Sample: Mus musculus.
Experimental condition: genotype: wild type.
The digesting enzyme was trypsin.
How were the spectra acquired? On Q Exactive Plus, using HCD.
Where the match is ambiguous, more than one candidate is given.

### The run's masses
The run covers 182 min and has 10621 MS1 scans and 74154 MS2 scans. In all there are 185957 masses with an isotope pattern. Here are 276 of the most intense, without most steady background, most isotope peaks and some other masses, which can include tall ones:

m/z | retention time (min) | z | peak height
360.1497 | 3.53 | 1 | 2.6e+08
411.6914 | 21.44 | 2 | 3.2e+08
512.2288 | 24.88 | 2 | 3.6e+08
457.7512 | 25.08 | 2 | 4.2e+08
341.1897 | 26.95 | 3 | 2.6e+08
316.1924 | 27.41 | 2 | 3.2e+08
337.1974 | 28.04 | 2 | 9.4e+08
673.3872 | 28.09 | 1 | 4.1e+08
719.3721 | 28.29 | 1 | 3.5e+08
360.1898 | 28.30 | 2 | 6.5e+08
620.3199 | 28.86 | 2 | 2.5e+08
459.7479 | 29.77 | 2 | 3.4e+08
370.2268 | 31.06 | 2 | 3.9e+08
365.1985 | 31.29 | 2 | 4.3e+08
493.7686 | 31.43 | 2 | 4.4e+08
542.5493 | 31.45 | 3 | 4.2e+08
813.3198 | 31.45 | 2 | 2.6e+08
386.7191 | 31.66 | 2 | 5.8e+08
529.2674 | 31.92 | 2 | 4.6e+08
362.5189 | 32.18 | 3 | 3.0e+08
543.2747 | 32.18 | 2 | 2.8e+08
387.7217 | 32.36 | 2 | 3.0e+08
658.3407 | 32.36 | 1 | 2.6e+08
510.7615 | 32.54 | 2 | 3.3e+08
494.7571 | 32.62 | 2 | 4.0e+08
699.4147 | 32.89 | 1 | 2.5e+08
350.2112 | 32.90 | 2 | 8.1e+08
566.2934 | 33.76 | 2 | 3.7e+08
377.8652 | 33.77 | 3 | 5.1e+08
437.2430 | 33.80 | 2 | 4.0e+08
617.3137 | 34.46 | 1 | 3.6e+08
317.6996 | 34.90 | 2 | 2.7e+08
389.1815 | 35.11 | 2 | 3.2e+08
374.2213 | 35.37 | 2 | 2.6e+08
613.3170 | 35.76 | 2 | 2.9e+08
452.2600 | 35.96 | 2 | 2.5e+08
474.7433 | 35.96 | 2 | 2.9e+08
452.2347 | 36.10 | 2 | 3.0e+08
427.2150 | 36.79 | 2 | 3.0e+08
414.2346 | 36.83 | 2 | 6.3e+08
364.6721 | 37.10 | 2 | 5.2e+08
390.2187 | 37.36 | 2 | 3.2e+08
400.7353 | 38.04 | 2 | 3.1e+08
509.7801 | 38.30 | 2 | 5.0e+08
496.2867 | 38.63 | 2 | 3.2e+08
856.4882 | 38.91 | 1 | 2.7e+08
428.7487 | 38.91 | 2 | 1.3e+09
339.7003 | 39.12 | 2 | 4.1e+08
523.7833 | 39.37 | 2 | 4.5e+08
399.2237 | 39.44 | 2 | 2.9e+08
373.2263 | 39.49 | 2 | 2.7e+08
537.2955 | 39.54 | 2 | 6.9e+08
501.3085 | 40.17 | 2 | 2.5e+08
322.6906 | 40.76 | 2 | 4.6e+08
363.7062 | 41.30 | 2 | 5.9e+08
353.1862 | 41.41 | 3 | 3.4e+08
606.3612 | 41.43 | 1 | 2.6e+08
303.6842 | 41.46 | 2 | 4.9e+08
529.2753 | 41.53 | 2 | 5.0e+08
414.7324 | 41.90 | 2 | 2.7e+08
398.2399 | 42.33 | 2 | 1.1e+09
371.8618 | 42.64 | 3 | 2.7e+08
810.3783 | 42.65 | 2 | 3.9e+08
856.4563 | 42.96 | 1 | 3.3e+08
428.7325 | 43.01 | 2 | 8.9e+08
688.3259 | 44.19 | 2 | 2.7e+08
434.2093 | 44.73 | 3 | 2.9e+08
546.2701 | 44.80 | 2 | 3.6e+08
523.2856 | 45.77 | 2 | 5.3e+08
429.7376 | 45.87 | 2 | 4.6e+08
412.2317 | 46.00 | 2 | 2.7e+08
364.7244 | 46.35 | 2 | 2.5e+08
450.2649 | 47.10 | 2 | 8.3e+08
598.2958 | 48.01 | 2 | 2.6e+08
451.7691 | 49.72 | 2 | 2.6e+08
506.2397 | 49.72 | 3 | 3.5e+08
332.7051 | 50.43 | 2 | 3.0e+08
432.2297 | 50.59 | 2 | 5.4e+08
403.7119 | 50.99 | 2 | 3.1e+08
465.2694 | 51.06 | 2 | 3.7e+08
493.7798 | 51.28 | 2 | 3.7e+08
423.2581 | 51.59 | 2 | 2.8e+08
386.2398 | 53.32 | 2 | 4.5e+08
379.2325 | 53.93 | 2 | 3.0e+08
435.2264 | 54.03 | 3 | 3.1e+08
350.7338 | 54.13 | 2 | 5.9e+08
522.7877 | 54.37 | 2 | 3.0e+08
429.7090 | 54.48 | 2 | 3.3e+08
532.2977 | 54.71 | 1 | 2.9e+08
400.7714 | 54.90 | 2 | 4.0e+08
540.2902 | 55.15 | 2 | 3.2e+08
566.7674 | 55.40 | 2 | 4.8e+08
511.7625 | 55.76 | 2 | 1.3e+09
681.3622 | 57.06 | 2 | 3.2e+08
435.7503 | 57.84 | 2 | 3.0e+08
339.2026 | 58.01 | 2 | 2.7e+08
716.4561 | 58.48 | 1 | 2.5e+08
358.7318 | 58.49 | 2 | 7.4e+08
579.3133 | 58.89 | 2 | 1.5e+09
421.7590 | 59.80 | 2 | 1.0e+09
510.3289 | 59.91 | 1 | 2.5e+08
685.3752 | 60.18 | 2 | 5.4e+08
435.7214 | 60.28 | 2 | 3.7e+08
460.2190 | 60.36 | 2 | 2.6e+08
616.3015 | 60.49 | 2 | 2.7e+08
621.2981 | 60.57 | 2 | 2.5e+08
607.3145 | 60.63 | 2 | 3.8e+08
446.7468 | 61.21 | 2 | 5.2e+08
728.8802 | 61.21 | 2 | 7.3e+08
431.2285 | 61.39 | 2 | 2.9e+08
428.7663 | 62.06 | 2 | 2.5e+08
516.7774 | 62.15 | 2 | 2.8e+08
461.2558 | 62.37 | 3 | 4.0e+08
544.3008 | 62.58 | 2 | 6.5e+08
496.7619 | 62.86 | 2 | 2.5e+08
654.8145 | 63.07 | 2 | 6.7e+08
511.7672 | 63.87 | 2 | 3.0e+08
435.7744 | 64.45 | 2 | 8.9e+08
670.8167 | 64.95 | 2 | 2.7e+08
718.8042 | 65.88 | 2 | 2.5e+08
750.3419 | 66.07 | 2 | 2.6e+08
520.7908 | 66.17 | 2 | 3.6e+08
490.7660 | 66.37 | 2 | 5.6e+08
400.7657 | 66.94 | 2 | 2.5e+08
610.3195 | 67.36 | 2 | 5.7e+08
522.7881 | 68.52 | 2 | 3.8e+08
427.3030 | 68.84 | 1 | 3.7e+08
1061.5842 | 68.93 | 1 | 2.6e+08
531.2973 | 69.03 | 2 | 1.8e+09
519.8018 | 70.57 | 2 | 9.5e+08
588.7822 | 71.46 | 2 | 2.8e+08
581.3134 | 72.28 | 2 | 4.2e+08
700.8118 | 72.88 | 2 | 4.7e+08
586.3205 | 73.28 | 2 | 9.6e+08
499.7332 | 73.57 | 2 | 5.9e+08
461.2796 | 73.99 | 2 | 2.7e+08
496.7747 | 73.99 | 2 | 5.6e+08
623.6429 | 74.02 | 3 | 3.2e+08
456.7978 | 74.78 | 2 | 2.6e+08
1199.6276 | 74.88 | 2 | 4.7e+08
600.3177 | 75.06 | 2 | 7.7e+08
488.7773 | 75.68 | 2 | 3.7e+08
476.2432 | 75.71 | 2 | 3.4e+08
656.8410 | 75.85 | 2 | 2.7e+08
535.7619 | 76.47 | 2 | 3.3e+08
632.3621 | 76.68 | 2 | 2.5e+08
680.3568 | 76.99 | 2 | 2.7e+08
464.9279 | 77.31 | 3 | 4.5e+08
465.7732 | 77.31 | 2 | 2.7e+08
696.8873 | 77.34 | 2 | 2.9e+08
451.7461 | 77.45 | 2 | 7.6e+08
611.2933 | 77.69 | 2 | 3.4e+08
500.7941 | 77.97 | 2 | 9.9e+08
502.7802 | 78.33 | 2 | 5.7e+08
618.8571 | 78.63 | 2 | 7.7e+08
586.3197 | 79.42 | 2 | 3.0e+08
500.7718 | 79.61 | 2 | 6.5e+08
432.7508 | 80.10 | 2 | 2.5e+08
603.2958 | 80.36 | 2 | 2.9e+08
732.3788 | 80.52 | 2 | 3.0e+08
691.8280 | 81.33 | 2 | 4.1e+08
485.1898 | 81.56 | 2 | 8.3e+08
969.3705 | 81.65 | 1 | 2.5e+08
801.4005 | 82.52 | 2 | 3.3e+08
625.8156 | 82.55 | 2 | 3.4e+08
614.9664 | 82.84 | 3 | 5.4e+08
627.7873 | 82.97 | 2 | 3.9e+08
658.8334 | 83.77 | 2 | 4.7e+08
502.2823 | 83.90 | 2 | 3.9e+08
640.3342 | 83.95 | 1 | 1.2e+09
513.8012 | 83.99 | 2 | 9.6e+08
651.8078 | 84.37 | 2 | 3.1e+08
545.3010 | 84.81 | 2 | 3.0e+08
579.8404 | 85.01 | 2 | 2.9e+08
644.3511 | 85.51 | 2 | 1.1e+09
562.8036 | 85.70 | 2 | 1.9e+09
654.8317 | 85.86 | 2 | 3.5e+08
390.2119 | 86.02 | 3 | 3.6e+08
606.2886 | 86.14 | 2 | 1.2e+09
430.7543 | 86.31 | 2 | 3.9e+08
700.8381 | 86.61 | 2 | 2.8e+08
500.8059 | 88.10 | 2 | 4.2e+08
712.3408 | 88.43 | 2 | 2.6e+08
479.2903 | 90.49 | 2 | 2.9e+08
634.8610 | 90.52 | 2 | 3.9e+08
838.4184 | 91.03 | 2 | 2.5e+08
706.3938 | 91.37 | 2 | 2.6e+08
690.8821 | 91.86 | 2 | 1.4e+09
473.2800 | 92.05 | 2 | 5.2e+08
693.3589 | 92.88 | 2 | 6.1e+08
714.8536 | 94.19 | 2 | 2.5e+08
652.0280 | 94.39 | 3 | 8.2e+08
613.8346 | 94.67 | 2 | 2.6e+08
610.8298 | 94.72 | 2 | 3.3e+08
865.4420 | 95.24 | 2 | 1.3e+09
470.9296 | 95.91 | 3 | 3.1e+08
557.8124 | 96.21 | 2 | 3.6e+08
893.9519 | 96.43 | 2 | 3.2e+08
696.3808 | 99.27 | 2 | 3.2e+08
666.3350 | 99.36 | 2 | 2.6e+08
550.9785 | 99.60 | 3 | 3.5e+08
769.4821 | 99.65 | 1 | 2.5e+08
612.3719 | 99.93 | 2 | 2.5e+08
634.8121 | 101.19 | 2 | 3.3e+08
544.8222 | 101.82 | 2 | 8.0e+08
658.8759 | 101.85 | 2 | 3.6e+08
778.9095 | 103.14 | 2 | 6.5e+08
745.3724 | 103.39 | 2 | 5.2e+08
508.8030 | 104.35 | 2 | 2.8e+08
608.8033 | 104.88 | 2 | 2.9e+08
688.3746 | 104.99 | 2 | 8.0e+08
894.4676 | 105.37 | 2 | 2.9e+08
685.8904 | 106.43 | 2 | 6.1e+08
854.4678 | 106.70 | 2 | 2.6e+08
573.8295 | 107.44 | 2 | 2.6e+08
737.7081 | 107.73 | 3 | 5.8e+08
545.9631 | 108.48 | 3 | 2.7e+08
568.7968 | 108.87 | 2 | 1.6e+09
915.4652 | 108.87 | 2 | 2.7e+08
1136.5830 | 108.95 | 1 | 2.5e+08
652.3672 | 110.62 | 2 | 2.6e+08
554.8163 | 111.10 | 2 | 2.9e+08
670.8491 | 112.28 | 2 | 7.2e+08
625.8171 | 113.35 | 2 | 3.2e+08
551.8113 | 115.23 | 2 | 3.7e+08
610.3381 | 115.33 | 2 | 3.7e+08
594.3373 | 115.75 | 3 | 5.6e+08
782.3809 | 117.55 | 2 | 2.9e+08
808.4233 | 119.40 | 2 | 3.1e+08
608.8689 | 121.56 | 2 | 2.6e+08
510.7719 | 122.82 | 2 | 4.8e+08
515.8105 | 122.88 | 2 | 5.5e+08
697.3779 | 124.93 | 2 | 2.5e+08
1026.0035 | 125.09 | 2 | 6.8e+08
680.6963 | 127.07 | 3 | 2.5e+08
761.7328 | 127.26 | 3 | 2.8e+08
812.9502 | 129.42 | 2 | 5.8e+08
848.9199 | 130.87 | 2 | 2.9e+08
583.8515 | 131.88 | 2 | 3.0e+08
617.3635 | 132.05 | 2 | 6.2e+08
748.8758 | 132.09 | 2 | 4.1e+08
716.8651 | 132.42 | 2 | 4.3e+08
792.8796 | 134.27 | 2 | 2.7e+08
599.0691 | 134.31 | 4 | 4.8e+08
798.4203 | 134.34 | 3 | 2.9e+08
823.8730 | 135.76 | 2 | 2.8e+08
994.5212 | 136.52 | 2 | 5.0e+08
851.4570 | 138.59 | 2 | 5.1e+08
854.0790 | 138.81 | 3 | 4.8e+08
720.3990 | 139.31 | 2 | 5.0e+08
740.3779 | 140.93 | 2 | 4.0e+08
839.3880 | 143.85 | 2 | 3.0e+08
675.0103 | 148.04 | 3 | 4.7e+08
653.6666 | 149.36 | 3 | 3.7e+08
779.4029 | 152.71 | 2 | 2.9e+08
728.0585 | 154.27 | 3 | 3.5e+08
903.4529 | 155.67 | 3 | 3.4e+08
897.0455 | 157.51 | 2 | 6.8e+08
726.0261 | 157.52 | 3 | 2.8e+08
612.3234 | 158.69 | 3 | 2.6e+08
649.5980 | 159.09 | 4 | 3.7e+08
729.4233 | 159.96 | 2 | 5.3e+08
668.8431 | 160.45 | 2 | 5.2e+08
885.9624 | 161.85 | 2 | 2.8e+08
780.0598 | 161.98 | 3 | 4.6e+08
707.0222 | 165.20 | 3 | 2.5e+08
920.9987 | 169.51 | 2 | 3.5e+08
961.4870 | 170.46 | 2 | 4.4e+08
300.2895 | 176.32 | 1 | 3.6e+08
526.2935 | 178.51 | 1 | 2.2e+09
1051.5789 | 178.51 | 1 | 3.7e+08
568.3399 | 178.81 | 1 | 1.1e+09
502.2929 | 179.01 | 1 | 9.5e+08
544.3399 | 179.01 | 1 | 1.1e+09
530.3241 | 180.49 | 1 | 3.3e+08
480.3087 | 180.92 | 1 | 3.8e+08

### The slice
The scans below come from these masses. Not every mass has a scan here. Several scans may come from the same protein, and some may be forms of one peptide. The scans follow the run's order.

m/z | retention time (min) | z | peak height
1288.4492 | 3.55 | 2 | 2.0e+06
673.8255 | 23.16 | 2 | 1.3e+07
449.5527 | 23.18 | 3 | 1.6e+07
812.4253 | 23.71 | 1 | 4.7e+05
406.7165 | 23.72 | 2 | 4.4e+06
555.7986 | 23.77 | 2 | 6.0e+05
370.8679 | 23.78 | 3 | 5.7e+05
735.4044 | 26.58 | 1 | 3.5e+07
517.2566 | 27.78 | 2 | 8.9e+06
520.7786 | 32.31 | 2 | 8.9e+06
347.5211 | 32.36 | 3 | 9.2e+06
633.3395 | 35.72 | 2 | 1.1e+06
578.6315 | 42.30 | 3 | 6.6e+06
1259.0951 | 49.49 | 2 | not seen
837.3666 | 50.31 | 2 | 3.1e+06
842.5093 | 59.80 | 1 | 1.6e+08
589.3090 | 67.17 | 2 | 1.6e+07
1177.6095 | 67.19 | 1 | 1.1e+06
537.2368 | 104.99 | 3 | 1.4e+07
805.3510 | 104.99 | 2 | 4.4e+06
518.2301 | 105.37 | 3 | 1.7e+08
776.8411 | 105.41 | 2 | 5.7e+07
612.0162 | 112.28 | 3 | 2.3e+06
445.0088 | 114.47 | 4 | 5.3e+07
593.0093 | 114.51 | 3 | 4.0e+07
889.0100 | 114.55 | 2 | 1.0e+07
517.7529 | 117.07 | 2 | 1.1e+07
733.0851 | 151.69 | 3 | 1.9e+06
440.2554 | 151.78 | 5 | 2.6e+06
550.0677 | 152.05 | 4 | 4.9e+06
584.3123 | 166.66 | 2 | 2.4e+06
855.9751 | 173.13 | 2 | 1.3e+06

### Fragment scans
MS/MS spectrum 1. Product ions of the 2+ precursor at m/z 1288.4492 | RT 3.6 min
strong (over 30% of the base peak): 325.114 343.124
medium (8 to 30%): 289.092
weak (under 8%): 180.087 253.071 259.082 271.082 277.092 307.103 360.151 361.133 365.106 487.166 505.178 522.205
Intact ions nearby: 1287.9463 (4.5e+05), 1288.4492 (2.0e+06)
Fragment ions: no ion series assigned
Possible identities: unassigned

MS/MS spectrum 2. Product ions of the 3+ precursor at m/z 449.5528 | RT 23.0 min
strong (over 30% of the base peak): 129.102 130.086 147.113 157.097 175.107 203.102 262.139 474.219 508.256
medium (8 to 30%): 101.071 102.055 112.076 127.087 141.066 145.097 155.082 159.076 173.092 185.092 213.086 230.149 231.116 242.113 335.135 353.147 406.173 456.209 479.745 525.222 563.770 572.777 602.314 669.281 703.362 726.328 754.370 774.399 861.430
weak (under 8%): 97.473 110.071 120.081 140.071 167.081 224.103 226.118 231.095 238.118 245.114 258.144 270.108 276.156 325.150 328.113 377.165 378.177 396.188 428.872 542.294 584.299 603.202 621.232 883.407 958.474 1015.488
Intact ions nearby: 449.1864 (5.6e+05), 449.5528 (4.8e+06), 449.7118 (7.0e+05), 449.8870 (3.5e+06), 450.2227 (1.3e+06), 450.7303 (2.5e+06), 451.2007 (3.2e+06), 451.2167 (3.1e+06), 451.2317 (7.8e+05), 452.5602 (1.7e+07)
Fragment ions: y1 +K 147.113 | y2 +D 262.139 | y3 +D 377.165 | y4 +P 474.219 | y5 +K 602.314 | y6 +T 703.362 | y7 +A 774.399 | y8 +S 861.430 | y9 +P 958.474 | y9^2 479.745 | y10^2 +G 508.256 | y11^2 +E 572.777 | b2 +TT 203.102 | y1-H2O 129.102 | y1-NH3 130.086 | y2-NH3 245.114 | y4-H2O 456.209 | y5-H2O 584.299 | y11-H2O^2 563.770 | b2-H2O 185.092 | a2 175.107 | internal GP-CO 127.087 | internal SA-H2O 141.066 | internal AT-CO 145.097 | internal GP 155.082 | internal SA 159.076 | internal AT 173.092 | internal PD 213.086 | internal GPS-H2O 224.103 | internal TK 230.149 | internal TE 231.095 | internal GPS 242.113 | internal PDD 328.113 | E immonium 102.055
Possible identities: {"TTEGPSATKPDDK": "99%"}
Source protein: Microtubule-associated protein 6 (Map6, Q7TSJ2)

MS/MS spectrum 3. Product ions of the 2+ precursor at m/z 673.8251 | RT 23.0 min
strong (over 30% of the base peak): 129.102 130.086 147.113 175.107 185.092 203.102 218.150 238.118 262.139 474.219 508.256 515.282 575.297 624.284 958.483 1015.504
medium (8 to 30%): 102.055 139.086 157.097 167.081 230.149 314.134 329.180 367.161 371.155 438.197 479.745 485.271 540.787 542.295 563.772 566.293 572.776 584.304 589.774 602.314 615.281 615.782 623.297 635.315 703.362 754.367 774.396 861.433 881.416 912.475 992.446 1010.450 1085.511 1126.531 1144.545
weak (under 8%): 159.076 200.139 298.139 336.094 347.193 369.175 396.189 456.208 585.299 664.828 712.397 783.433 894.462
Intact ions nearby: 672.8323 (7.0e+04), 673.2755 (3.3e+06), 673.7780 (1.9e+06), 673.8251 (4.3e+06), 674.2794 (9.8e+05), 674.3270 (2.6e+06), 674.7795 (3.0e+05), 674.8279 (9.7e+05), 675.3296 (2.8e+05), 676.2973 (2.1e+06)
Same neutral mass as scan 2, in a different charge state and at about the same time. Shared peaks include that scan's y5, y6, y7, y8, y9, y9^2, y10^2 and y11^2.
Fragment ions: y1 +K 147.113 | y2 +D 262.139 | y4 +PD 474.219 | y5 +K 602.314 | y6 +T 703.362 | y7 +A 774.396 | y8 +S 861.433 | y9 +P 958.483 | y9^2 479.745 | y10 +G 1015.504 | y10^2 508.256 | y11 +E 1144.545 | y11^2 572.776 | y12^2 +T 623.297 | b2 +TT 203.102 | b11 1085.511 | y1-H2O 129.102 | y1-NH3 130.086 | y4-H2O 456.208 | y5-H2O 584.304 | y11-H2O 1126.531 | y11-H2O^2 563.772 | b2-H2O 185.092 | b3-H2O 314.134 | b4-H2O 371.155 | a2 175.107 | internal SA 159.076 | internal TK 230.149 | internal PSATK 485.271 | E immonium 102.055
Possible identities: {"TTEGPSATKPDDK": "99%"}
Source protein: Microtubule-associated protein 6 (Map6, Q7TSJ2)

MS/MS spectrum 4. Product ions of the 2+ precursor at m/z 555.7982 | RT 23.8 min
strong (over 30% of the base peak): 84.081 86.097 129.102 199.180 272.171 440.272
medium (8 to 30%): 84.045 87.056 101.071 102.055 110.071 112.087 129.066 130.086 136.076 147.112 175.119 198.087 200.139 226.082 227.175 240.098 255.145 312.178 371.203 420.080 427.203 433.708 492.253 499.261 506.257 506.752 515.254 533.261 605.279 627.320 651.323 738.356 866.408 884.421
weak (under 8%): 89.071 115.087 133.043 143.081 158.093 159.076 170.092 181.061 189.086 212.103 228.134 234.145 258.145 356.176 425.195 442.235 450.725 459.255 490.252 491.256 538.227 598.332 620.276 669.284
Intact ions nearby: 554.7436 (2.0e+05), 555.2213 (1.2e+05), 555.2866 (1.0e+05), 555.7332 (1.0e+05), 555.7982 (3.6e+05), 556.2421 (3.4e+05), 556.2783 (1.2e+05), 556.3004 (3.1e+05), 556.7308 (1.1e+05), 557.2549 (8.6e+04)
Fragment ions: y1 +K 147.112 | y2 +S 234.145 | y3 +H 371.203 | y4 +A 442.235 | y5 +G 499.261 | y7 +GA 627.320 | y9 +EQ 884.421 | b2 +LI 227.175 | y1-H2O 129.102 | y1-NH3 130.086 | y8-NH3 738.356 | y9-H2O 866.408 | y9-H2O^2 433.708 | y10-H2O^2 490.252 | a2 199.180 | E-H2O immonium 84.045 | K-NH3 immonium 84.081 | L/I immonium 86.097 | Q immonium 101.071 | E immonium 102.055 | H immonium 110.071
Possible identities: {"LIEQGAGAHSK": "99%"}
Source protein: Hamartin (Tsc1, Q9EP53)

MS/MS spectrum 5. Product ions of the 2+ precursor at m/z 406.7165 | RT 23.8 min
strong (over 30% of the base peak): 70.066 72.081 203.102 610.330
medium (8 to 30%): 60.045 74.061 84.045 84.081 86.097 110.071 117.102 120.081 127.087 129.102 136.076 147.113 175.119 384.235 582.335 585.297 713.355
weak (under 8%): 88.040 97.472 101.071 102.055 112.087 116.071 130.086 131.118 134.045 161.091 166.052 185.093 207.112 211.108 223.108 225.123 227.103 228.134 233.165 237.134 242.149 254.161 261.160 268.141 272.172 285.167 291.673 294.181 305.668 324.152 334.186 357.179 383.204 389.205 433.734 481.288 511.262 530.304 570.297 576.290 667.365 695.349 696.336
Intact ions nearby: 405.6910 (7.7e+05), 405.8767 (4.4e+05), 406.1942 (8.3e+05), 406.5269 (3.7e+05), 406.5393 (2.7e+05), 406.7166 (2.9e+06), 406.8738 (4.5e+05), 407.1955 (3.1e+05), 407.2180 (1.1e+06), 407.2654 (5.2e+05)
Fragment ions: y2 +PS 203.102 | y5 +RPE 585.297 | y6 +Q 713.355 | y6^2 357.179 | b2 +VQ 228.134 | b3 +R 384.235 | b4 +P 481.288 | b5 +E 610.330 | b5^2 305.668 | y1-H2O 88.040 | y2-H2O 185.093 | y6-H2O 695.349 | y6-NH3 696.336 | b2-NH3 211.108 | a5 582.335 | internal PE 227.103 | internal RP 254.161 | internal QR 285.167 | internal PEP 324.152 | internal RPE 383.204 | internal QRPE 511.262 | S immonium 60.045 | P immonium 70.066 | V immonium 72.081 | E-H2O immonium 84.045 | Q immonium 101.071 | E immonium 102.055 | R-NH3 immonium 112.087
Possible identities: {"VQRPEPS": "90%"}
Source protein: Microtubule-associated protein 6 (Map6, Q7TSJ2)

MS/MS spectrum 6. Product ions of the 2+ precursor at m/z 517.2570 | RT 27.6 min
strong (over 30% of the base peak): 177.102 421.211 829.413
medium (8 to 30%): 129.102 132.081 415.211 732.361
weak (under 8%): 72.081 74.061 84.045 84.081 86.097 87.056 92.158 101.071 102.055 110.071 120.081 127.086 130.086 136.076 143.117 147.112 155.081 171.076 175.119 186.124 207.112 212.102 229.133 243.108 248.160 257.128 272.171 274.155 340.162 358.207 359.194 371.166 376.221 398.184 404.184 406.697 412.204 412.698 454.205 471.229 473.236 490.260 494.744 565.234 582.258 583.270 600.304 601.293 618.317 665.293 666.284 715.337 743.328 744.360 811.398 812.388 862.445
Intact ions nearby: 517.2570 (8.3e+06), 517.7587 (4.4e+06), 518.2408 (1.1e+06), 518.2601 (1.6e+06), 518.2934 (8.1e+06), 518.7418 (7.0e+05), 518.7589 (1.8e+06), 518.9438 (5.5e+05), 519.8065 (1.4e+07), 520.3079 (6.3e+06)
Fragment ions: y1 +K 147.112 | y2 +T 248.160 | y3 +Q 376.221 | y4 +N 490.260 | y5 +Q 618.317 | y6 +N 732.361 | y7 +P 829.413 | y7^2 415.211 | y1-H2O 129.102 | y1-NH3 130.086 | y3-H2O 358.207 | y3-NH3 359.194 | y4-NH3 473.236 | y5-H2O 600.304 | y5-NH3 601.293 | y6-NH3 715.337 | y7-H2O 811.398 | y7-NH3 812.388 | y7-NH3^2 406.697 | b3-H2O 398.184 | a1 177.102 | a2 274.155 | internal PN 212.102 | internal NQ 243.108 | internal PNQ 340.162 | internal QNQ 371.166 | internal PNQN 454.205 | internal PNQNQ 582.258 | T immonium 74.061 | Q-NH3 immonium 84.045 | K-NH3 immonium 84.081 | N immonium 87.056 | Q immonium 101.071 | F immonium 120.081
Possible identities: {"[Carbamidomethyl]-FPNQNQTK": "85%"}
Source protein: Cytochrome c oxidase subunit 6B1 (Cox6b1, P56391)

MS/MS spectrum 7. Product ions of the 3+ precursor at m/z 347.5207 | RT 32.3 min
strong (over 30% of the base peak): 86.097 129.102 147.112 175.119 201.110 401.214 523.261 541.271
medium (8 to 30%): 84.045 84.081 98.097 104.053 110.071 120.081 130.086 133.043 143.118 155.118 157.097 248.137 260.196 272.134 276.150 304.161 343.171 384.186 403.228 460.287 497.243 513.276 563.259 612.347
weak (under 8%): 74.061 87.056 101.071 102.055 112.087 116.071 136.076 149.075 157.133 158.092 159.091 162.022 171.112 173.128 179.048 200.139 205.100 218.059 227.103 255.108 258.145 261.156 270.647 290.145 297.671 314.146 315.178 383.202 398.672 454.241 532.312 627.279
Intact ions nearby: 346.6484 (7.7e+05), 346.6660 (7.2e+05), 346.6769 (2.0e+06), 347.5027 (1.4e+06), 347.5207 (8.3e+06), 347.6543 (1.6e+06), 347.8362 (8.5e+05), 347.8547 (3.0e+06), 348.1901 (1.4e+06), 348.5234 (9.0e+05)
Fragment ions: y1 +R 175.119 | y2 +E 304.161 | y3 +P 401.214 | y3^2 201.110 | b2 +DR 272.134 | b3 +A 343.171 | b5 +PT 541.271 | y1-NH3 158.092 | y3-H2O 383.202 | y3-NH3 384.186 | b2-NH3 255.108 | b5-H2O 523.261 | a3 315.178 | a5 513.276 | internal PE 227.103 | T immonium 74.061 | E-H2O immonium 84.045 | E immonium 102.055 | R-NH3 immonium 112.087
Possible identities: {"DRAPTVPER": "99%"}
Source protein: Microtubule-associated protein 6 (Map6, Q7TSJ2)

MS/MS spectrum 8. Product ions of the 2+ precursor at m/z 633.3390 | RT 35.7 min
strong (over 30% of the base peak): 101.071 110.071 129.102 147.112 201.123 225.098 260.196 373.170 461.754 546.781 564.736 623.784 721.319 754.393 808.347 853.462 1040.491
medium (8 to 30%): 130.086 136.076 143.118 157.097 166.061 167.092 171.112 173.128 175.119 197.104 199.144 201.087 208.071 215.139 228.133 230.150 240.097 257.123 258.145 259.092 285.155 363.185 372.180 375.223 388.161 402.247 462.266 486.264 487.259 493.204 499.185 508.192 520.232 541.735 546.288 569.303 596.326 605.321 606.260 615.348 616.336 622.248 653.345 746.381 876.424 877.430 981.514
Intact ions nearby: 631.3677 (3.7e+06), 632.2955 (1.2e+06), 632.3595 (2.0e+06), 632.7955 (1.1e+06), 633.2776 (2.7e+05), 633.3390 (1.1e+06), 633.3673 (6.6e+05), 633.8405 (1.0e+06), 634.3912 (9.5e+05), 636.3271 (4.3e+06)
Fragment ions: y1 +R 175.119 | y4 +GGL 402.247 | y5 +H[Carbamidomethyl] 596.326 | y6 +G 653.345 | y7 +T 754.393 | y8 +V 853.462 | y9 +Q 981.514 | b2 +GV 157.097 | b3 +Q 285.155 | b11^2 546.288 | y10-NH3^2 546.781 | a2 129.102 | internal GGL 228.133 | internal VTG 258.145 | Q immonium 101.071 | H immonium 110.071
Possible identities: {"GVQQVTGH[Carbamidomethyl]GGLR": "75%"}
Source protein: NADH dehydrogenase [ubiquinone] 1 alpha subcomplex subunit 12 (Ndufa12, Q7TMF3), if the peptide is right

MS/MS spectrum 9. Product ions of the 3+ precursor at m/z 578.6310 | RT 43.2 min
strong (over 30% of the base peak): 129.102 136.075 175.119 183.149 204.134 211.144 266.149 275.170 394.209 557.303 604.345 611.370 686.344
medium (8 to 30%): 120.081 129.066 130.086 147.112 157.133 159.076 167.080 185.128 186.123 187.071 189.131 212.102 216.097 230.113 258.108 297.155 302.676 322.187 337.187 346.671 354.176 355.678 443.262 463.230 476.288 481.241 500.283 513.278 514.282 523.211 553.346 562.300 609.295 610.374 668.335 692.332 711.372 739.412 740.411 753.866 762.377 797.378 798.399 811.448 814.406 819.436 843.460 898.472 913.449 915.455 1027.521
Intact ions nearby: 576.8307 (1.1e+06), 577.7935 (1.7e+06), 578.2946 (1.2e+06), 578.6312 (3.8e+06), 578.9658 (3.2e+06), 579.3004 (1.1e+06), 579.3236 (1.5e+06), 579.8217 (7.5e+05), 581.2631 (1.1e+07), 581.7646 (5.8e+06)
Fragment ions: y1 +K 147.112 | y2 +G 204.134 | y3 +A 275.170 | y5 +PA 443.262 | y6 +G 500.283 | y7 +G 557.303 | y8 +E 686.344 | y9 +Q 814.406 | y10 +T 915.455 | y16^2 762.377 | b2 +PL 211.144 | b5 +PPA 476.288 | b6 +Q 604.345 | b8 +SQ 819.436 | y1-H2O 129.102 | y1-NH3 130.086 | y2-H2O 186.123 | y8-H2O 668.335 | y9-NH3 797.378 | y16-NH3^2 753.866 | a2 183.149 | internal AG 129.066 | internal EG-CO 159.076 | internal EG 187.071 | internal GGP 212.102 | internal QS 216.097 | internal QT 230.113 | internal QE 258.108 | internal PPA 266.149 | internal PAQ 297.155 | internal PPAQ 394.209 | internal PPAQS 481.241 | internal PPAQSQ 609.295
Possible identities: {"PLPPAQSQTQEGGPAAGK": "99%"}
Source protein: Microtubule-associated protein 6 (Map6, Q7TSJ2)

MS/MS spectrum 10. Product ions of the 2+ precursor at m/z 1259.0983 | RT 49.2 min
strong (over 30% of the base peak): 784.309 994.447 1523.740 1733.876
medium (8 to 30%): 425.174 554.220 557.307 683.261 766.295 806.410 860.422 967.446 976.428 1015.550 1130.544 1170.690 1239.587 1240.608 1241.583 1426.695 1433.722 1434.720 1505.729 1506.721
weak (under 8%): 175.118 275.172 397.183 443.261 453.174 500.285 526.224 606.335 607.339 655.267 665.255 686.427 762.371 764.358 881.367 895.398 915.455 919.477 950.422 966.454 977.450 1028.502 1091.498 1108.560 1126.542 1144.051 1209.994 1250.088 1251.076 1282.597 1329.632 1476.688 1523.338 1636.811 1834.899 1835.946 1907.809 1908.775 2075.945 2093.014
Against scan 9, the neutral mass is about 783.31 Da heavier. The peaks in common include that scan's y3, y5, y6, y7, y10 and y16^2. Moved by the same mass: scan 9's b2 to 994.447 (b9 here).
Fragment ions: y3 +AGK 275.172 | y5 +PA 443.261 | y6 +G 500.285 | y7 +G 557.307 | y10 +TQE 915.455 | y12 +SQ 1130.544 | y14 +AQ 1329.632 | y15 +P 1426.695 | y16 +P 1523.740 | y16^2 762.371 | y17 +L 1636.811 | y18 +P 1733.876 | y19 +T 1834.899 | y21 +EE 2093.014 | y23^2 +GH 1144.051 | b4 425.174 | b5 +E 554.220 | b6 +E 683.261 | b7 +T 784.309 | b8 +P 881.367 | b9 +L 994.447 | b10 +P 1091.498 | y13-H2O 1240.608 | y16-H2O 1505.729 | y16-NH3 1506.721 | b6-H2O 665.255 | b7-H2O 766.295 | b9-H2O 976.428 | b12-H2O 1241.583 | a4 397.183 | a5 526.224 | a6 655.267 | a9 966.454 | prec-H2O^2 1250.088 | internal EGHE 453.174
Possible identities: {"TEGHEETPLPPAQSQTQEGGPAAGK": "99%"}
Source protein: Microtubule-associated protein 6 (Map6, Q7TSJ2)

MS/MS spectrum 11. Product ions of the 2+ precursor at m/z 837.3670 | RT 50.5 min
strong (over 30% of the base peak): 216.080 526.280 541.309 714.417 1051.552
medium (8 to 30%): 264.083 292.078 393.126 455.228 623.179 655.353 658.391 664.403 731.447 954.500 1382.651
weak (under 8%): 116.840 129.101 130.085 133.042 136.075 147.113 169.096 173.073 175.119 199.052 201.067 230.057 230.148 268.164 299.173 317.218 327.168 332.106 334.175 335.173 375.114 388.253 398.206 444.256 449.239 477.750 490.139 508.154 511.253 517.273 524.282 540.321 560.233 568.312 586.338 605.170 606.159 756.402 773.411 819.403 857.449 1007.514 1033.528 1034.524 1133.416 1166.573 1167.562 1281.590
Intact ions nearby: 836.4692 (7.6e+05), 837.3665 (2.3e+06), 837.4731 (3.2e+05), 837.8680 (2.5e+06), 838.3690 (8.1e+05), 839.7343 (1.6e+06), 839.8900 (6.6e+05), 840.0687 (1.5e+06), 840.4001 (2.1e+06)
Fragment ions: y1 +R 175.119 | y4 +PTA 444.256 | y5 +P 541.309 | y6 +N 655.353 | y7 +T 756.402 | y8 +T 857.449 | y9 +P 954.500 | y9^2 477.750 | y10 +P 1051.552 | y10^2 526.280 | y11 +D 1166.573 | y13 +TD 1382.651 | b2 +C[Carbamidomethyl]M 292.078 | b3 +T 393.126 | b4 +D 508.154 | b5 +D 623.179 | b10 1133.416 | y5-NH3 524.282 | y10-NH3 1034.524 | y10-H2O^2 517.273 | b3-H2O 375.114 | b4-H2O 490.139 | b5-H2O 605.170 | a1 133.042 | a2 264.083 | internal TDD 332.106 | internal PPTTN 511.253
Possible identities: {"C[Carbamidomethyl]MTDDPPTTNPPTAR": "99%"}
Source protein: NADH dehydrogenase [ubiquinone] 1 alpha subcomplex subunit 12 (Ndufa12, Q7TMF3)

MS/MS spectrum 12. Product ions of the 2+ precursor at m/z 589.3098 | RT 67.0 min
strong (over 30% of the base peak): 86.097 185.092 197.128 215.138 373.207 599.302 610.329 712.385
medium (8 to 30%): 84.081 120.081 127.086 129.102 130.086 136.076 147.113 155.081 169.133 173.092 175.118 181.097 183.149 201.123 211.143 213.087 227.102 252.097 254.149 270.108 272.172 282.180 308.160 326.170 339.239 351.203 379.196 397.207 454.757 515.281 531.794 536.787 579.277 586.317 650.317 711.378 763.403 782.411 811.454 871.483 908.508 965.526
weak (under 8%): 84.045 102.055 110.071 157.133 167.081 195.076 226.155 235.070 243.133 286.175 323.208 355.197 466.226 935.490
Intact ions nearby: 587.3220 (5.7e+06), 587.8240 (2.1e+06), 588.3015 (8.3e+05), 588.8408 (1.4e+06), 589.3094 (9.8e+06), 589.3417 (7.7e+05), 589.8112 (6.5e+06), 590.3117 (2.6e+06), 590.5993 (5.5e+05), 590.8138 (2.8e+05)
Fragment ions: y1 +K 147.113 | y3 +PE 373.207 | y5 +PE 599.302 | y6 +I 712.385 | y7 +V 811.454 | y8 +P 908.508 | y8^2 454.757 | y9 +G 965.526 | y10^2 +P 531.794 | b2 +DP 213.087 | b3 +G 270.108 | b5 +PV 466.226 | y1-H2O 129.102 | y1-NH3 130.086 | y3-H2O 355.197 | b2-H2O 195.076 | b3-H2O 252.097 | a2 185.092 | internal PG-CO 127.086 | internal PG 155.081 | internal PV-CO 169.133 | internal IP-CO 183.149 | internal PV 197.128 | internal IP 211.143 | internal PE 227.102 | internal GPV 254.149 | internal PGPV 351.203 | E-H2O immonium 84.045 | K-NH3 immonium 84.081 | L/I immonium 86.097 | E immonium 102.055
Possible identities: {"DPGPVIPEPEK": "99%"}
Source protein: Microtubule-associated protein 6 (Map6, Q7TSJ2)
Looks chimeric with: EITALAPSTM[Oxidation]K, charge 2, m/z 589.31; its peaks: b2 243.133 | y5 579.277 | y6 650.317 | y7 763.403 | y9 935.490

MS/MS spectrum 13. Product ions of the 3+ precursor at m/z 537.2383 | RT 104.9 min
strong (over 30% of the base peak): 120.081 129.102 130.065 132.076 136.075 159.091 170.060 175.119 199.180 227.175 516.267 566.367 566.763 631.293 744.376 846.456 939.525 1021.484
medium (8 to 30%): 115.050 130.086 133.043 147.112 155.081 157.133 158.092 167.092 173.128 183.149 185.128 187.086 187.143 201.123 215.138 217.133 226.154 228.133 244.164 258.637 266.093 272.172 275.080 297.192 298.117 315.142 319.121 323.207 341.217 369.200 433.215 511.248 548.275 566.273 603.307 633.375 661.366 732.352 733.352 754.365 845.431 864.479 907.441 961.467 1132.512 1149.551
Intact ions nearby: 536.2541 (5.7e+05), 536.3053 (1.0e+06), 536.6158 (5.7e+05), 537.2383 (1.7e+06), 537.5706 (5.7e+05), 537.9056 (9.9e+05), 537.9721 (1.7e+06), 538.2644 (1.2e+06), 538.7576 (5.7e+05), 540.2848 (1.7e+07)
Fragment ions: y1 +R 175.119 | y2 +H[Carbamidomethyl] 369.200 | y3 +F 516.267 | y3^2 258.637 | y4 +D 631.293 | y5 +L 744.376 | y6 +Y 907.441 | y7 +N 1021.484 | y7^2 511.248 | y8 +Q 1149.551 | b2 +NC[Carbamidomethyl] 275.080 | y1-NH3 158.092 | y8-NH3 1132.512 | y8-H2O^2 566.273 | y8-NH3^2 566.763 | internal WQ 315.142 | F immonium 120.081 | C(cam) immonium 133.043 | Y immonium 136.075 | W immonium 159.091
Possible identities: {"NC[Carbamidomethyl]WQNYLDFH[Carbamidomethyl]R": "90%"}
Source protein: Cytochrome c oxidase subunit 6B1 (Cox6b1, P56391)

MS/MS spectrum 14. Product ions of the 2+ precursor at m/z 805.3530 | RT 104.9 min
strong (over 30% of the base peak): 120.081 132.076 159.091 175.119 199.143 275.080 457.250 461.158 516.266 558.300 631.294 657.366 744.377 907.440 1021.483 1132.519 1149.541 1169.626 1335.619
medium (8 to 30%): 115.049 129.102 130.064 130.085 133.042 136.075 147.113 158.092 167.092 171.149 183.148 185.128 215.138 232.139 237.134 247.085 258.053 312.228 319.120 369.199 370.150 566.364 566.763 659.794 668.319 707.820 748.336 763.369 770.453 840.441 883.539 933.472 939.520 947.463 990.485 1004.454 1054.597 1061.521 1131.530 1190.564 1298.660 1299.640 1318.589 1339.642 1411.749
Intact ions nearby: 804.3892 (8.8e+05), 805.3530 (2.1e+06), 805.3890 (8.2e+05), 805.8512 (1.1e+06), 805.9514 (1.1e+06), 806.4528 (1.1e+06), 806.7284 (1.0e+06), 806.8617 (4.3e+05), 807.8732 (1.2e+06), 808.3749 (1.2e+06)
The same neutral mass as scan 13, in a different charge state and at about the same time. Shared peaks include scan 13's y1, y2, y3, y4, y5, y6, y7 and y8.
Fragment ions: y1 +R 175.119 | y2 +H[Carbamidomethyl] 369.199 | y3 +F 516.266 | y4 +D 631.294 | y5 +L 744.377 | y6 +Y 907.440 | y7 +N 1021.483 | y8 +Q 1149.541 | y9 +W 1335.619 | y9^2 668.319 | y10^2 +C[Carbamidomethyl] 748.336 | b2 +NC[Carbamidomethyl] 275.080 | b3 +W 461.158 | y1-NH3 158.092 | y7-NH3 1004.454 | y8-H2O 1131.530 | y8-NH3 1132.519 | y8-NH3^2 566.763 | y9-NH3 1318.589 | y9-NH3^2 659.794 | b2-NH3 258.053 | a2 247.085 | F immonium 120.081 | C(cam) immonium 133.042 | Y immonium 136.075 | W immonium 159.091
Possible identities: {"NC[Carbamidomethyl]WQNYLDFH[Carbamidomethyl]R": "75%"}
Source protein: Cytochrome c oxidase subunit 6B1 (Cox6b1, P56391), if the peptide is right

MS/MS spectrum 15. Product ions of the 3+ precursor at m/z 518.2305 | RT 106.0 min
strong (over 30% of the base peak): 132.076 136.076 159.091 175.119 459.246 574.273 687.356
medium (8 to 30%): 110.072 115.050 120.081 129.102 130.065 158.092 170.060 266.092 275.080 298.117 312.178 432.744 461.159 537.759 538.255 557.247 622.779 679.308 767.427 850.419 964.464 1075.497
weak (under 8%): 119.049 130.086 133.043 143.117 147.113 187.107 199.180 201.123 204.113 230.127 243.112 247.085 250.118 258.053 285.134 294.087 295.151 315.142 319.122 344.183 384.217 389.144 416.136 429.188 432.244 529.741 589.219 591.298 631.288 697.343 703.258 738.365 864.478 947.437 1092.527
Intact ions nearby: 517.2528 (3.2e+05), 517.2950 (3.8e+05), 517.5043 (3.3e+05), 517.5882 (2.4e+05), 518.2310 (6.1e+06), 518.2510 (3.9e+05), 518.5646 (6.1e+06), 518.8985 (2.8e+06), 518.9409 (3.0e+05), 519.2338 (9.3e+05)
Compared with scan 13, the neutral mass is about 57.02 Da lighter. The peaks in common include that scan's b2 and y1. Shifted by that mass, divided by the ion's charge: that scan's y2 to 312.178, y3 to 459.246, y3^2 to 230.127, y4 to 574.273, y5 to 687.356.
Fragment ions: y1 +R 175.119 | y2 +H 312.178 | y3 +F 459.246 | y3^2 230.127 | y4 +D 574.273 | y5 +L 687.356 | y5^2 344.183 | y6 +Y 850.419 | y7 +N 964.464 | y8 +Q 1092.527 | b2 +NC[Carbamidomethyl] 275.080 | b3 +W 461.159 | b4 +Q 589.219 | b5 +N 703.258 | y1-NH3 158.092 | y2-NH3 295.151 | y4-NH3 557.247 | y7-NH3 947.437 | y8-NH3 1075.497 | y8-H2O^2 537.759 | y8-NH3^2 538.255 | y9-NH3^2 631.288 | b2-NH3 258.053 | a2 247.085 | internal FH 285.134 | internal WQN 429.188 | H immonium 110.072 | F immonium 120.081 | C(cam) immonium 133.043 | Y immonium 136.076 | W immonium 159.091
Possible identities: {"NC[Carbamidomethyl]WQNYLDFHR": "99%"}
Source protein: Cytochrome c oxidase subunit 6B1 (Cox6b1, P56391)

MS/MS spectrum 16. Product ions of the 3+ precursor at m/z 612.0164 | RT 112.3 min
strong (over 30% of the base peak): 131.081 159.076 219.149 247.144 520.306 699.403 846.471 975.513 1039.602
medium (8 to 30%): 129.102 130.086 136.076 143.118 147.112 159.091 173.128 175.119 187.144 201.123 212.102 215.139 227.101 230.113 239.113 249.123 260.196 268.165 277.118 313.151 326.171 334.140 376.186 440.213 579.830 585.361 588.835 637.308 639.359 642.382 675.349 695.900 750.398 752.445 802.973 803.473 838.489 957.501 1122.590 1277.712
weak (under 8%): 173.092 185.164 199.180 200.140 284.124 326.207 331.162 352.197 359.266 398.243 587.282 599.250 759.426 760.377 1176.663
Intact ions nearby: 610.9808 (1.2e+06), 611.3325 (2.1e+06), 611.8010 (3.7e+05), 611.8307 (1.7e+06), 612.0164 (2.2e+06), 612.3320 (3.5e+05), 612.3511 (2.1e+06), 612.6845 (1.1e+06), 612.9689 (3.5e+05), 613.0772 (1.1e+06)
Fragment ions: y1 +R 175.119 | y6^2 398.243 | y8 +PF 1039.602 | y8^2 520.306 | y9 +H 1176.663 | y9^2 588.835 | y10 +T 1277.712 | y10^2 639.359 | y11^2 +I 695.900 | y12^2 +L 752.445 | y13^2 +T 802.973 | y14^2 +A 838.489 | b2 +SA 159.076 | b3 +A 230.113 | b4 +T 331.162 | y9-H2O^2 579.830 | b3-H2O 212.102 | b4-H2O 313.151 | a2 131.081 | internal ITH 352.197 | y13^2+i 803.473
Possible identities: {"SAATLITHPFH[Carbamidomethyl]VITLR": "70%"}
Source protein: Mitochondrial carrier homolog 2 (Mtch2, Q791V5), if the peptide is right

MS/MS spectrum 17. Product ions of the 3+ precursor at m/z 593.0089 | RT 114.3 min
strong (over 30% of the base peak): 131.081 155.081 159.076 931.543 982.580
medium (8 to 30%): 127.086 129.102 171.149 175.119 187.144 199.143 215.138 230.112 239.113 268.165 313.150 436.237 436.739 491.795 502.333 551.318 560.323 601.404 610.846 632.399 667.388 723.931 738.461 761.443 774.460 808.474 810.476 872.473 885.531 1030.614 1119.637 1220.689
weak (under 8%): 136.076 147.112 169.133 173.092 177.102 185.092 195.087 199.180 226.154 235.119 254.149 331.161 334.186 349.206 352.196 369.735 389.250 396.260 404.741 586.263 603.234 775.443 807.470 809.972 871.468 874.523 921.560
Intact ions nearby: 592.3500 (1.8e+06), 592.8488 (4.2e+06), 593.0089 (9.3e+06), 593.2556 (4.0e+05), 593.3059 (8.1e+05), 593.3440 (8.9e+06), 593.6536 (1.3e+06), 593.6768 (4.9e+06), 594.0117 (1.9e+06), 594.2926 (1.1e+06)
Fragment ions: y1 +R 175.119 | y3 +TL 389.250 | y4 +I 502.333 | y5 +V 601.404 | y6 +H 738.461 | y6^2 369.735 | y7 +F 885.531 | y8 +P 982.580 | y8^2 491.795 | y9 +H 1119.637 | y9^2 560.323 | y10 +T 1220.689 | y10^2 610.846 | y11^2 +I 667.388 | y12^2 +L 723.931 | y13^2 +T 774.460 | y14^2 +A 809.972 | b2 +SA 159.076 | b3 +A 230.112 | b4 +T 331.161 | y9-H2O^2 551.318 | b4-H2O 313.150 | a2 131.081 | internal AT-H2O 155.081 | internal AT 173.092 | internal TL-CO 187.144 | internal TL 215.138 | internal HP 235.119 | internal TH 239.113 | internal ITH-H2O 334.186 | internal ITH 352.196 | y14^2+i 810.476
Possible identities: {"SAATLITHPFHVITLR": "99%"}
Source protein: Mitochondrial carrier homolog 2 (Mtch2, Q791V5)

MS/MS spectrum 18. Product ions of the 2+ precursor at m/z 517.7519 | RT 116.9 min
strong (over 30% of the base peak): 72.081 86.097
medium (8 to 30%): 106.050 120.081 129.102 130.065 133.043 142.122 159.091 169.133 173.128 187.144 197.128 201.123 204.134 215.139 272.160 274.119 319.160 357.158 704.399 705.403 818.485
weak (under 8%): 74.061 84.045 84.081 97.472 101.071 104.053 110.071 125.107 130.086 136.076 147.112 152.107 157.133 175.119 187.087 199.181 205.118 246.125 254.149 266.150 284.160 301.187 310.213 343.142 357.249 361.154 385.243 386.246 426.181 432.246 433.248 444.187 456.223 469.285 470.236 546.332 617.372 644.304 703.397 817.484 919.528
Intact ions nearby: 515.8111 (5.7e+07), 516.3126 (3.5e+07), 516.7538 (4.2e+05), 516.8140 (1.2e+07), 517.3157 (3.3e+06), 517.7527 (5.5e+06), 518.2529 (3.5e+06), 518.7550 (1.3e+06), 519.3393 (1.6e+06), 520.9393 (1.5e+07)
Fragment ions: y1 +S 106.050 | y2 +V 205.118 | b2 +SL 201.123 | b3 +C[Carbamidomethyl] 361.154 | b6 +PVS 644.304 | b3-H2O 343.142 | a2 173.128 | internal PVS-H2O 266.150 | internal PVS 284.160 | internal C[Carbamidomethyl]PV 357.158 | internal PVSW 470.236 | V immonium 72.081 | L/I immonium 86.097 | C(cam) immonium 133.043 | W immonium 159.091
Possible identities: {"SLC[Carbamidomethyl]PVSWVS": "55%"}
Source protein: Cytochrome c oxidase subunit 6B1 (Cox6b1, P56391), if the peptide is right

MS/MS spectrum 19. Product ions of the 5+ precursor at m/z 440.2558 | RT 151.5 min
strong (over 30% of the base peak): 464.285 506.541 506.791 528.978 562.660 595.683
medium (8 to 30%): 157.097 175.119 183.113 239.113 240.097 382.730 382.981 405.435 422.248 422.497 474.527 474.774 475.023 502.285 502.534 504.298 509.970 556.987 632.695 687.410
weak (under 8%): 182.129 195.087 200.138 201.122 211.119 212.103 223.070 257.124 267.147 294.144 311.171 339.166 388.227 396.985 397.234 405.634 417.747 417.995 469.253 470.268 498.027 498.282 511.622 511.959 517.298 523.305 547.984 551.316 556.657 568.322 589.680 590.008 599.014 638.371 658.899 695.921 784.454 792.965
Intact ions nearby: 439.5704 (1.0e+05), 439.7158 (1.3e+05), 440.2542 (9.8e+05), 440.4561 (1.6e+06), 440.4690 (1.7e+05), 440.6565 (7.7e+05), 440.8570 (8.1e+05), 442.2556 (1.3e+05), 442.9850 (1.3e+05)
Fragment ions: y1 +R 175.119 | y3 +FF 469.253 | y4 +V 568.322 | y12^2 695.921 | y12^3 464.285 | y13^3 +H 509.970 | y14^2 +G 792.965 | y14^3 528.978 | y15^3 +T 562.660 | y16^3 +V 595.683 | y17^3 +Q 638.371 | b2 +GV 157.097 | y11-NH3^2 658.899 | y12-NH3^2 687.410 | y14-NH3^2 784.454 | b3-H2O 267.147 | internal VT-H2O 183.113 | internal GH 195.087 | internal VT 201.122 | internal QQ 257.124
Possible identities: {"GVQQVTGHGGLRGLLRVFFR": "99%"}
Source protein: NADH dehydrogenase [ubiquinone] 1 alpha subcomplex subunit 12 (Ndufa12, Q7TMF3)

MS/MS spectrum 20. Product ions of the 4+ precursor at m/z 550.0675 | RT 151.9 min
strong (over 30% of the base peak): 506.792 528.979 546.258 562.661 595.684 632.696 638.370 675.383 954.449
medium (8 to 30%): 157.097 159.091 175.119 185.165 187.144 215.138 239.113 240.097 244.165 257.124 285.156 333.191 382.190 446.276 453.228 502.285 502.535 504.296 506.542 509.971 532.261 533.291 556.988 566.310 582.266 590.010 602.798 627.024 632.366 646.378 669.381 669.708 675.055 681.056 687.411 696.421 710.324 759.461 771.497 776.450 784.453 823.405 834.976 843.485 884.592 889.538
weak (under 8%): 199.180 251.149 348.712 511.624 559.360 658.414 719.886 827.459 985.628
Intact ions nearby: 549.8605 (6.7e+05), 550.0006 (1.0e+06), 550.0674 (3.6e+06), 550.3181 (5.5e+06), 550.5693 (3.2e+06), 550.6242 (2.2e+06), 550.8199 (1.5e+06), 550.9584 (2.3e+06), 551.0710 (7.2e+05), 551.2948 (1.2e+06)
Same neutral mass as scan 19, at another charge and at about the same time. Shared peaks include that scan's b2, y1, y13^3, y14^3, y15^3, y16^3 and y17^3.
Fragment ions: y1 +R 175.119 | y13^3 509.971 | y14^3 +G 528.979 | y15^2 +T 843.485 | y15^3 562.661 | y16^3 +V 595.684 | y17^3 +Q 638.370 | y18^3 +Q 681.056 | b2 +GV 157.097 | b3 +Q 285.156 | b19^3 675.055 | y12-NH3^2 687.411 | y14-NH3^2 784.453 | y15-NH3^2 834.976
Possible identities: {"GVQQVTGHGGLRGLLRVFFR": "90%"}
Source protein: NADH dehydrogenase [ubiquinone] 1 alpha subcomplex subunit 12 (Ndufa12, Q7TMF3)
Looks chimeric with: FRYDQLMHLLWK, charge 3, m/z 550.63; its peaks: y2 333.191 | y3 446.276 | y4 559.360 | b4 582.266 | y5 696.421 | b5 710.324 | b6 823.405 | y6 827.459 | b7 954.449

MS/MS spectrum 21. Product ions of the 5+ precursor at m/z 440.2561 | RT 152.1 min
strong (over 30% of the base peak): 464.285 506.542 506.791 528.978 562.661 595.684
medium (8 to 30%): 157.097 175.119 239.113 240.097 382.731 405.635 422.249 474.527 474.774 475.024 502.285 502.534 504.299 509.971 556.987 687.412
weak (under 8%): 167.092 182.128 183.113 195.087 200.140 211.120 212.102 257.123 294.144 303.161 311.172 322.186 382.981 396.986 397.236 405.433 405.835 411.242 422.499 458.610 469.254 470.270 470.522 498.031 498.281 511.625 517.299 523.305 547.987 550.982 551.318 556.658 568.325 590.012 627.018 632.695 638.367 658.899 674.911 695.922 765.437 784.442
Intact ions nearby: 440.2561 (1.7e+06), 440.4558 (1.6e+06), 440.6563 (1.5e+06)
The same precursor as scan 19. Shared peaks include scan 19's y4, y12^2, y12^3, y13^3, y14^3, y15^3, y16^3 and y17^3.
Fragment ions: y1 +R 175.119 | y2 +F 322.186 | y3 +F 469.254 | y4 +V 568.325 | y12^2 695.922 | y12^3 464.285 | y13^3 +H 509.971 | y14^3 +G 528.978 | y15^3 +T 562.661 | y16^3 +V 595.684 | y17^3 +Q 638.367 | b2 +GV 157.097 | y11-NH3^2 658.899 | y12-NH3^2 687.412 | internal GH-CO 167.092 | internal GH 195.087 | internal QQ 257.123
Possible identities: {"GVQQVTGHGGLRGLLRVFFR": "99%"}
Source protein: NADH dehydrogenase [ubiquinone] 1 alpha subcomplex subunit 12 (Ndufa12, Q7TMF3)

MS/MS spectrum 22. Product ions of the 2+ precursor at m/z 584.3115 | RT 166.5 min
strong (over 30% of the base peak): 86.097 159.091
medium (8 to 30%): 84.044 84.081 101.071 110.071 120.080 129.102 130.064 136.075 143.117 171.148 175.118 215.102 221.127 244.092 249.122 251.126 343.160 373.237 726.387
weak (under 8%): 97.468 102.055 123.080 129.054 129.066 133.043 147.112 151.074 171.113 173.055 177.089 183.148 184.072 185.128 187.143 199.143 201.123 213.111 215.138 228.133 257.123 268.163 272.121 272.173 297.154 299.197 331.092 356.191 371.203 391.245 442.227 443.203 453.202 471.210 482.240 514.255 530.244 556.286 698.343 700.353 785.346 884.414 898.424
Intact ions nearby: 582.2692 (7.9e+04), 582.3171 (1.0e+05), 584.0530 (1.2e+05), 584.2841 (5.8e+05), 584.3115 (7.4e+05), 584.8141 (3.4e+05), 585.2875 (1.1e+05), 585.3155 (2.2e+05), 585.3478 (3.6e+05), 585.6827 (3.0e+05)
Fragment ions: no ion series assigned
Possible identities: no peptide assigned

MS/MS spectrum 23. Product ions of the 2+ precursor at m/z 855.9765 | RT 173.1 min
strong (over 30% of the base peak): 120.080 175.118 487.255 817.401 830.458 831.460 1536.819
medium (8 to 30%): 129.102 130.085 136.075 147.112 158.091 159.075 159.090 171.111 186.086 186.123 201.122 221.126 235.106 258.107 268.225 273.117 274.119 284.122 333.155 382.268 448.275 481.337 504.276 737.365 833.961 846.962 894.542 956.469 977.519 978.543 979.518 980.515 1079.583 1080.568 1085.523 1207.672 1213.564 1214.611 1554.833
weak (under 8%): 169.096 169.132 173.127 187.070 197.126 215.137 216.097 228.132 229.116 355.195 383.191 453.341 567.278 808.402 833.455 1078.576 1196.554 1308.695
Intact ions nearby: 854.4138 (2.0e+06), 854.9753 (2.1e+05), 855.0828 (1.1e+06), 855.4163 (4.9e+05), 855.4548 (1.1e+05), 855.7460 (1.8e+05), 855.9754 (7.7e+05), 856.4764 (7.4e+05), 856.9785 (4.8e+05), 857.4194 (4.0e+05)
Fragment ions: y1 +R 175.118 | y4 +TID 504.276 | y7 +PSE 817.401 | y8^2 +R 487.255 | b1 +[Myristoyl]-G 268.225 | b2 +N 382.268 | b3 +V 481.337 | b6 +QER 894.542 | b9 +PSE 1207.672 | b12 +TID 1536.819 | y1-NH3 158.091 | y2-NH3 273.117 | y8-NH3 956.469 | y9-NH3 1085.523 | a3 453.341 | prec-H2O^2 846.962 | internal TI-H2O 197.126 | internal ID-CO 201.122 | internal TI 215.137 | internal VQ 228.132 | internal ID 229.116 | internal QE 258.107
Possible identities: {"[Myristoyl]-GNVQERPSETIDR": "85%"}
Source protein: Nucleolar protein 3 (Nol3, Q9D1X0)

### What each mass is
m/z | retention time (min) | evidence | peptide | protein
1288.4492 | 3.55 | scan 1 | unlabelled | -
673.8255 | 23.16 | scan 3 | TTEGPSATKPDDK | Map6
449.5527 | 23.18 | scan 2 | TTEGPSATKPDDK | Map6
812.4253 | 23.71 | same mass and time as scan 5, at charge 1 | VQRPEPS | Map6
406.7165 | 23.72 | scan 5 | VQRPEPS | Map6
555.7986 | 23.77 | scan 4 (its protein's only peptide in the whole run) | LIEQGAGAHSK | Tsc1 (rests on one peptide)
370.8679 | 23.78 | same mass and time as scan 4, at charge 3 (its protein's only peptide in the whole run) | LIEQGAGAHSK | Tsc1 (rests on one peptide)
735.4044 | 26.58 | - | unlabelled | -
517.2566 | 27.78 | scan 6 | [Carbamidomethyl]-FPNQNQTK | Cox6b1
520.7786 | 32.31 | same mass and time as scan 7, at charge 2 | DRAPTVPER | Map6
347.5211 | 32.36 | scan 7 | DRAPTVPER | Map6
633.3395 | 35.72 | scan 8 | GVQQVTGH[Carbamidomethyl]GGLR (uncertain) | Ndufa12, if the peptide is right
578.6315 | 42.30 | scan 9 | PLPPAQSQTQEGGPAAGK | Map6
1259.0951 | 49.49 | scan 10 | TEGHEETPLPPAQSQTQEGGPAAGK | Map6
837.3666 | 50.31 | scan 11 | C[Carbamidomethyl]MTDDPPTTNPPTAR | Ndufa12
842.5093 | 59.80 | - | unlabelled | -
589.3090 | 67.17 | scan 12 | DPGPVIPEPEK | Map6
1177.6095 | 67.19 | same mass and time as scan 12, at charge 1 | DPGPVIPEPEK | Map6
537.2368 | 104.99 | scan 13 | NC[Carbamidomethyl]WQNYLDFH[Carbamidomethyl]R | Cox6b1
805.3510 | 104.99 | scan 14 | NC[Carbamidomethyl]WQNYLDFH[Carbamidomethyl]R (uncertain) | Cox6b1, if the peptide is right
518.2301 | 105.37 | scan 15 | NC[Carbamidomethyl]WQNYLDFHR | Cox6b1
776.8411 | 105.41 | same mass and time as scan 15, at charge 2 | NC[Carbamidomethyl]WQNYLDFHR | Cox6b1
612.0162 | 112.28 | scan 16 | SAATLITHPFH[Carbamidomethyl]VITLR (uncertain) | Mtch2, if the peptide is right
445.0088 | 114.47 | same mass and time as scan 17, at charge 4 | SAATLITHPFHVITLR | Mtch2
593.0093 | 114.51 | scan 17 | SAATLITHPFHVITLR | Mtch2
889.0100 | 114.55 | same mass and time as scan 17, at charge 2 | SAATLITHPFHVITLR | Mtch2
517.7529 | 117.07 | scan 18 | SLC[Carbamidomethyl]PVSWVS (uncertain) | Cox6b1, if the peptide is right
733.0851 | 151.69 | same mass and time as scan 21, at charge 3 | GVQQVTGHGGLRGLLRVFFR | Ndufa12
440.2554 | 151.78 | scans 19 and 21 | GVQQVTGHGGLRGLLRVFFR | Ndufa12
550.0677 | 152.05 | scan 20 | GVQQVTGHGGLRGLLRVFFR | Ndufa12
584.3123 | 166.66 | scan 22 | unlabelled | -
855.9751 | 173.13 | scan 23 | [Myristoyl]-GNVQERPSETIDR | Nol3

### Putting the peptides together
- Scans 2, 3, 5, 7, 9, 10 and 12: 6 peptides of Microtubule-associated protein 6 (Map6, Q7TSJ2). These scans cover residues 128-134, 255-272, 340-364, 541-553 and 718-737 of its 906 residues.
- Scans 6, 13 and 15: 2 peptides of Cytochrome c oxidase subunit 6B1 (Cox6b1, P56391). These scans cover residues 21-39 of its 86 residues. Scans 14 and 18 may belong here too.
- Scans 11, 19, 20 and 21: 2 peptides of NADH dehydrogenase [ubiquinone] 1 alpha subcomplex subunit 12 (Ndufa12, Q7TMF3). These scans cover residues 10-29 and 92-106 of its 145 residues. Scan 8 may belong here too.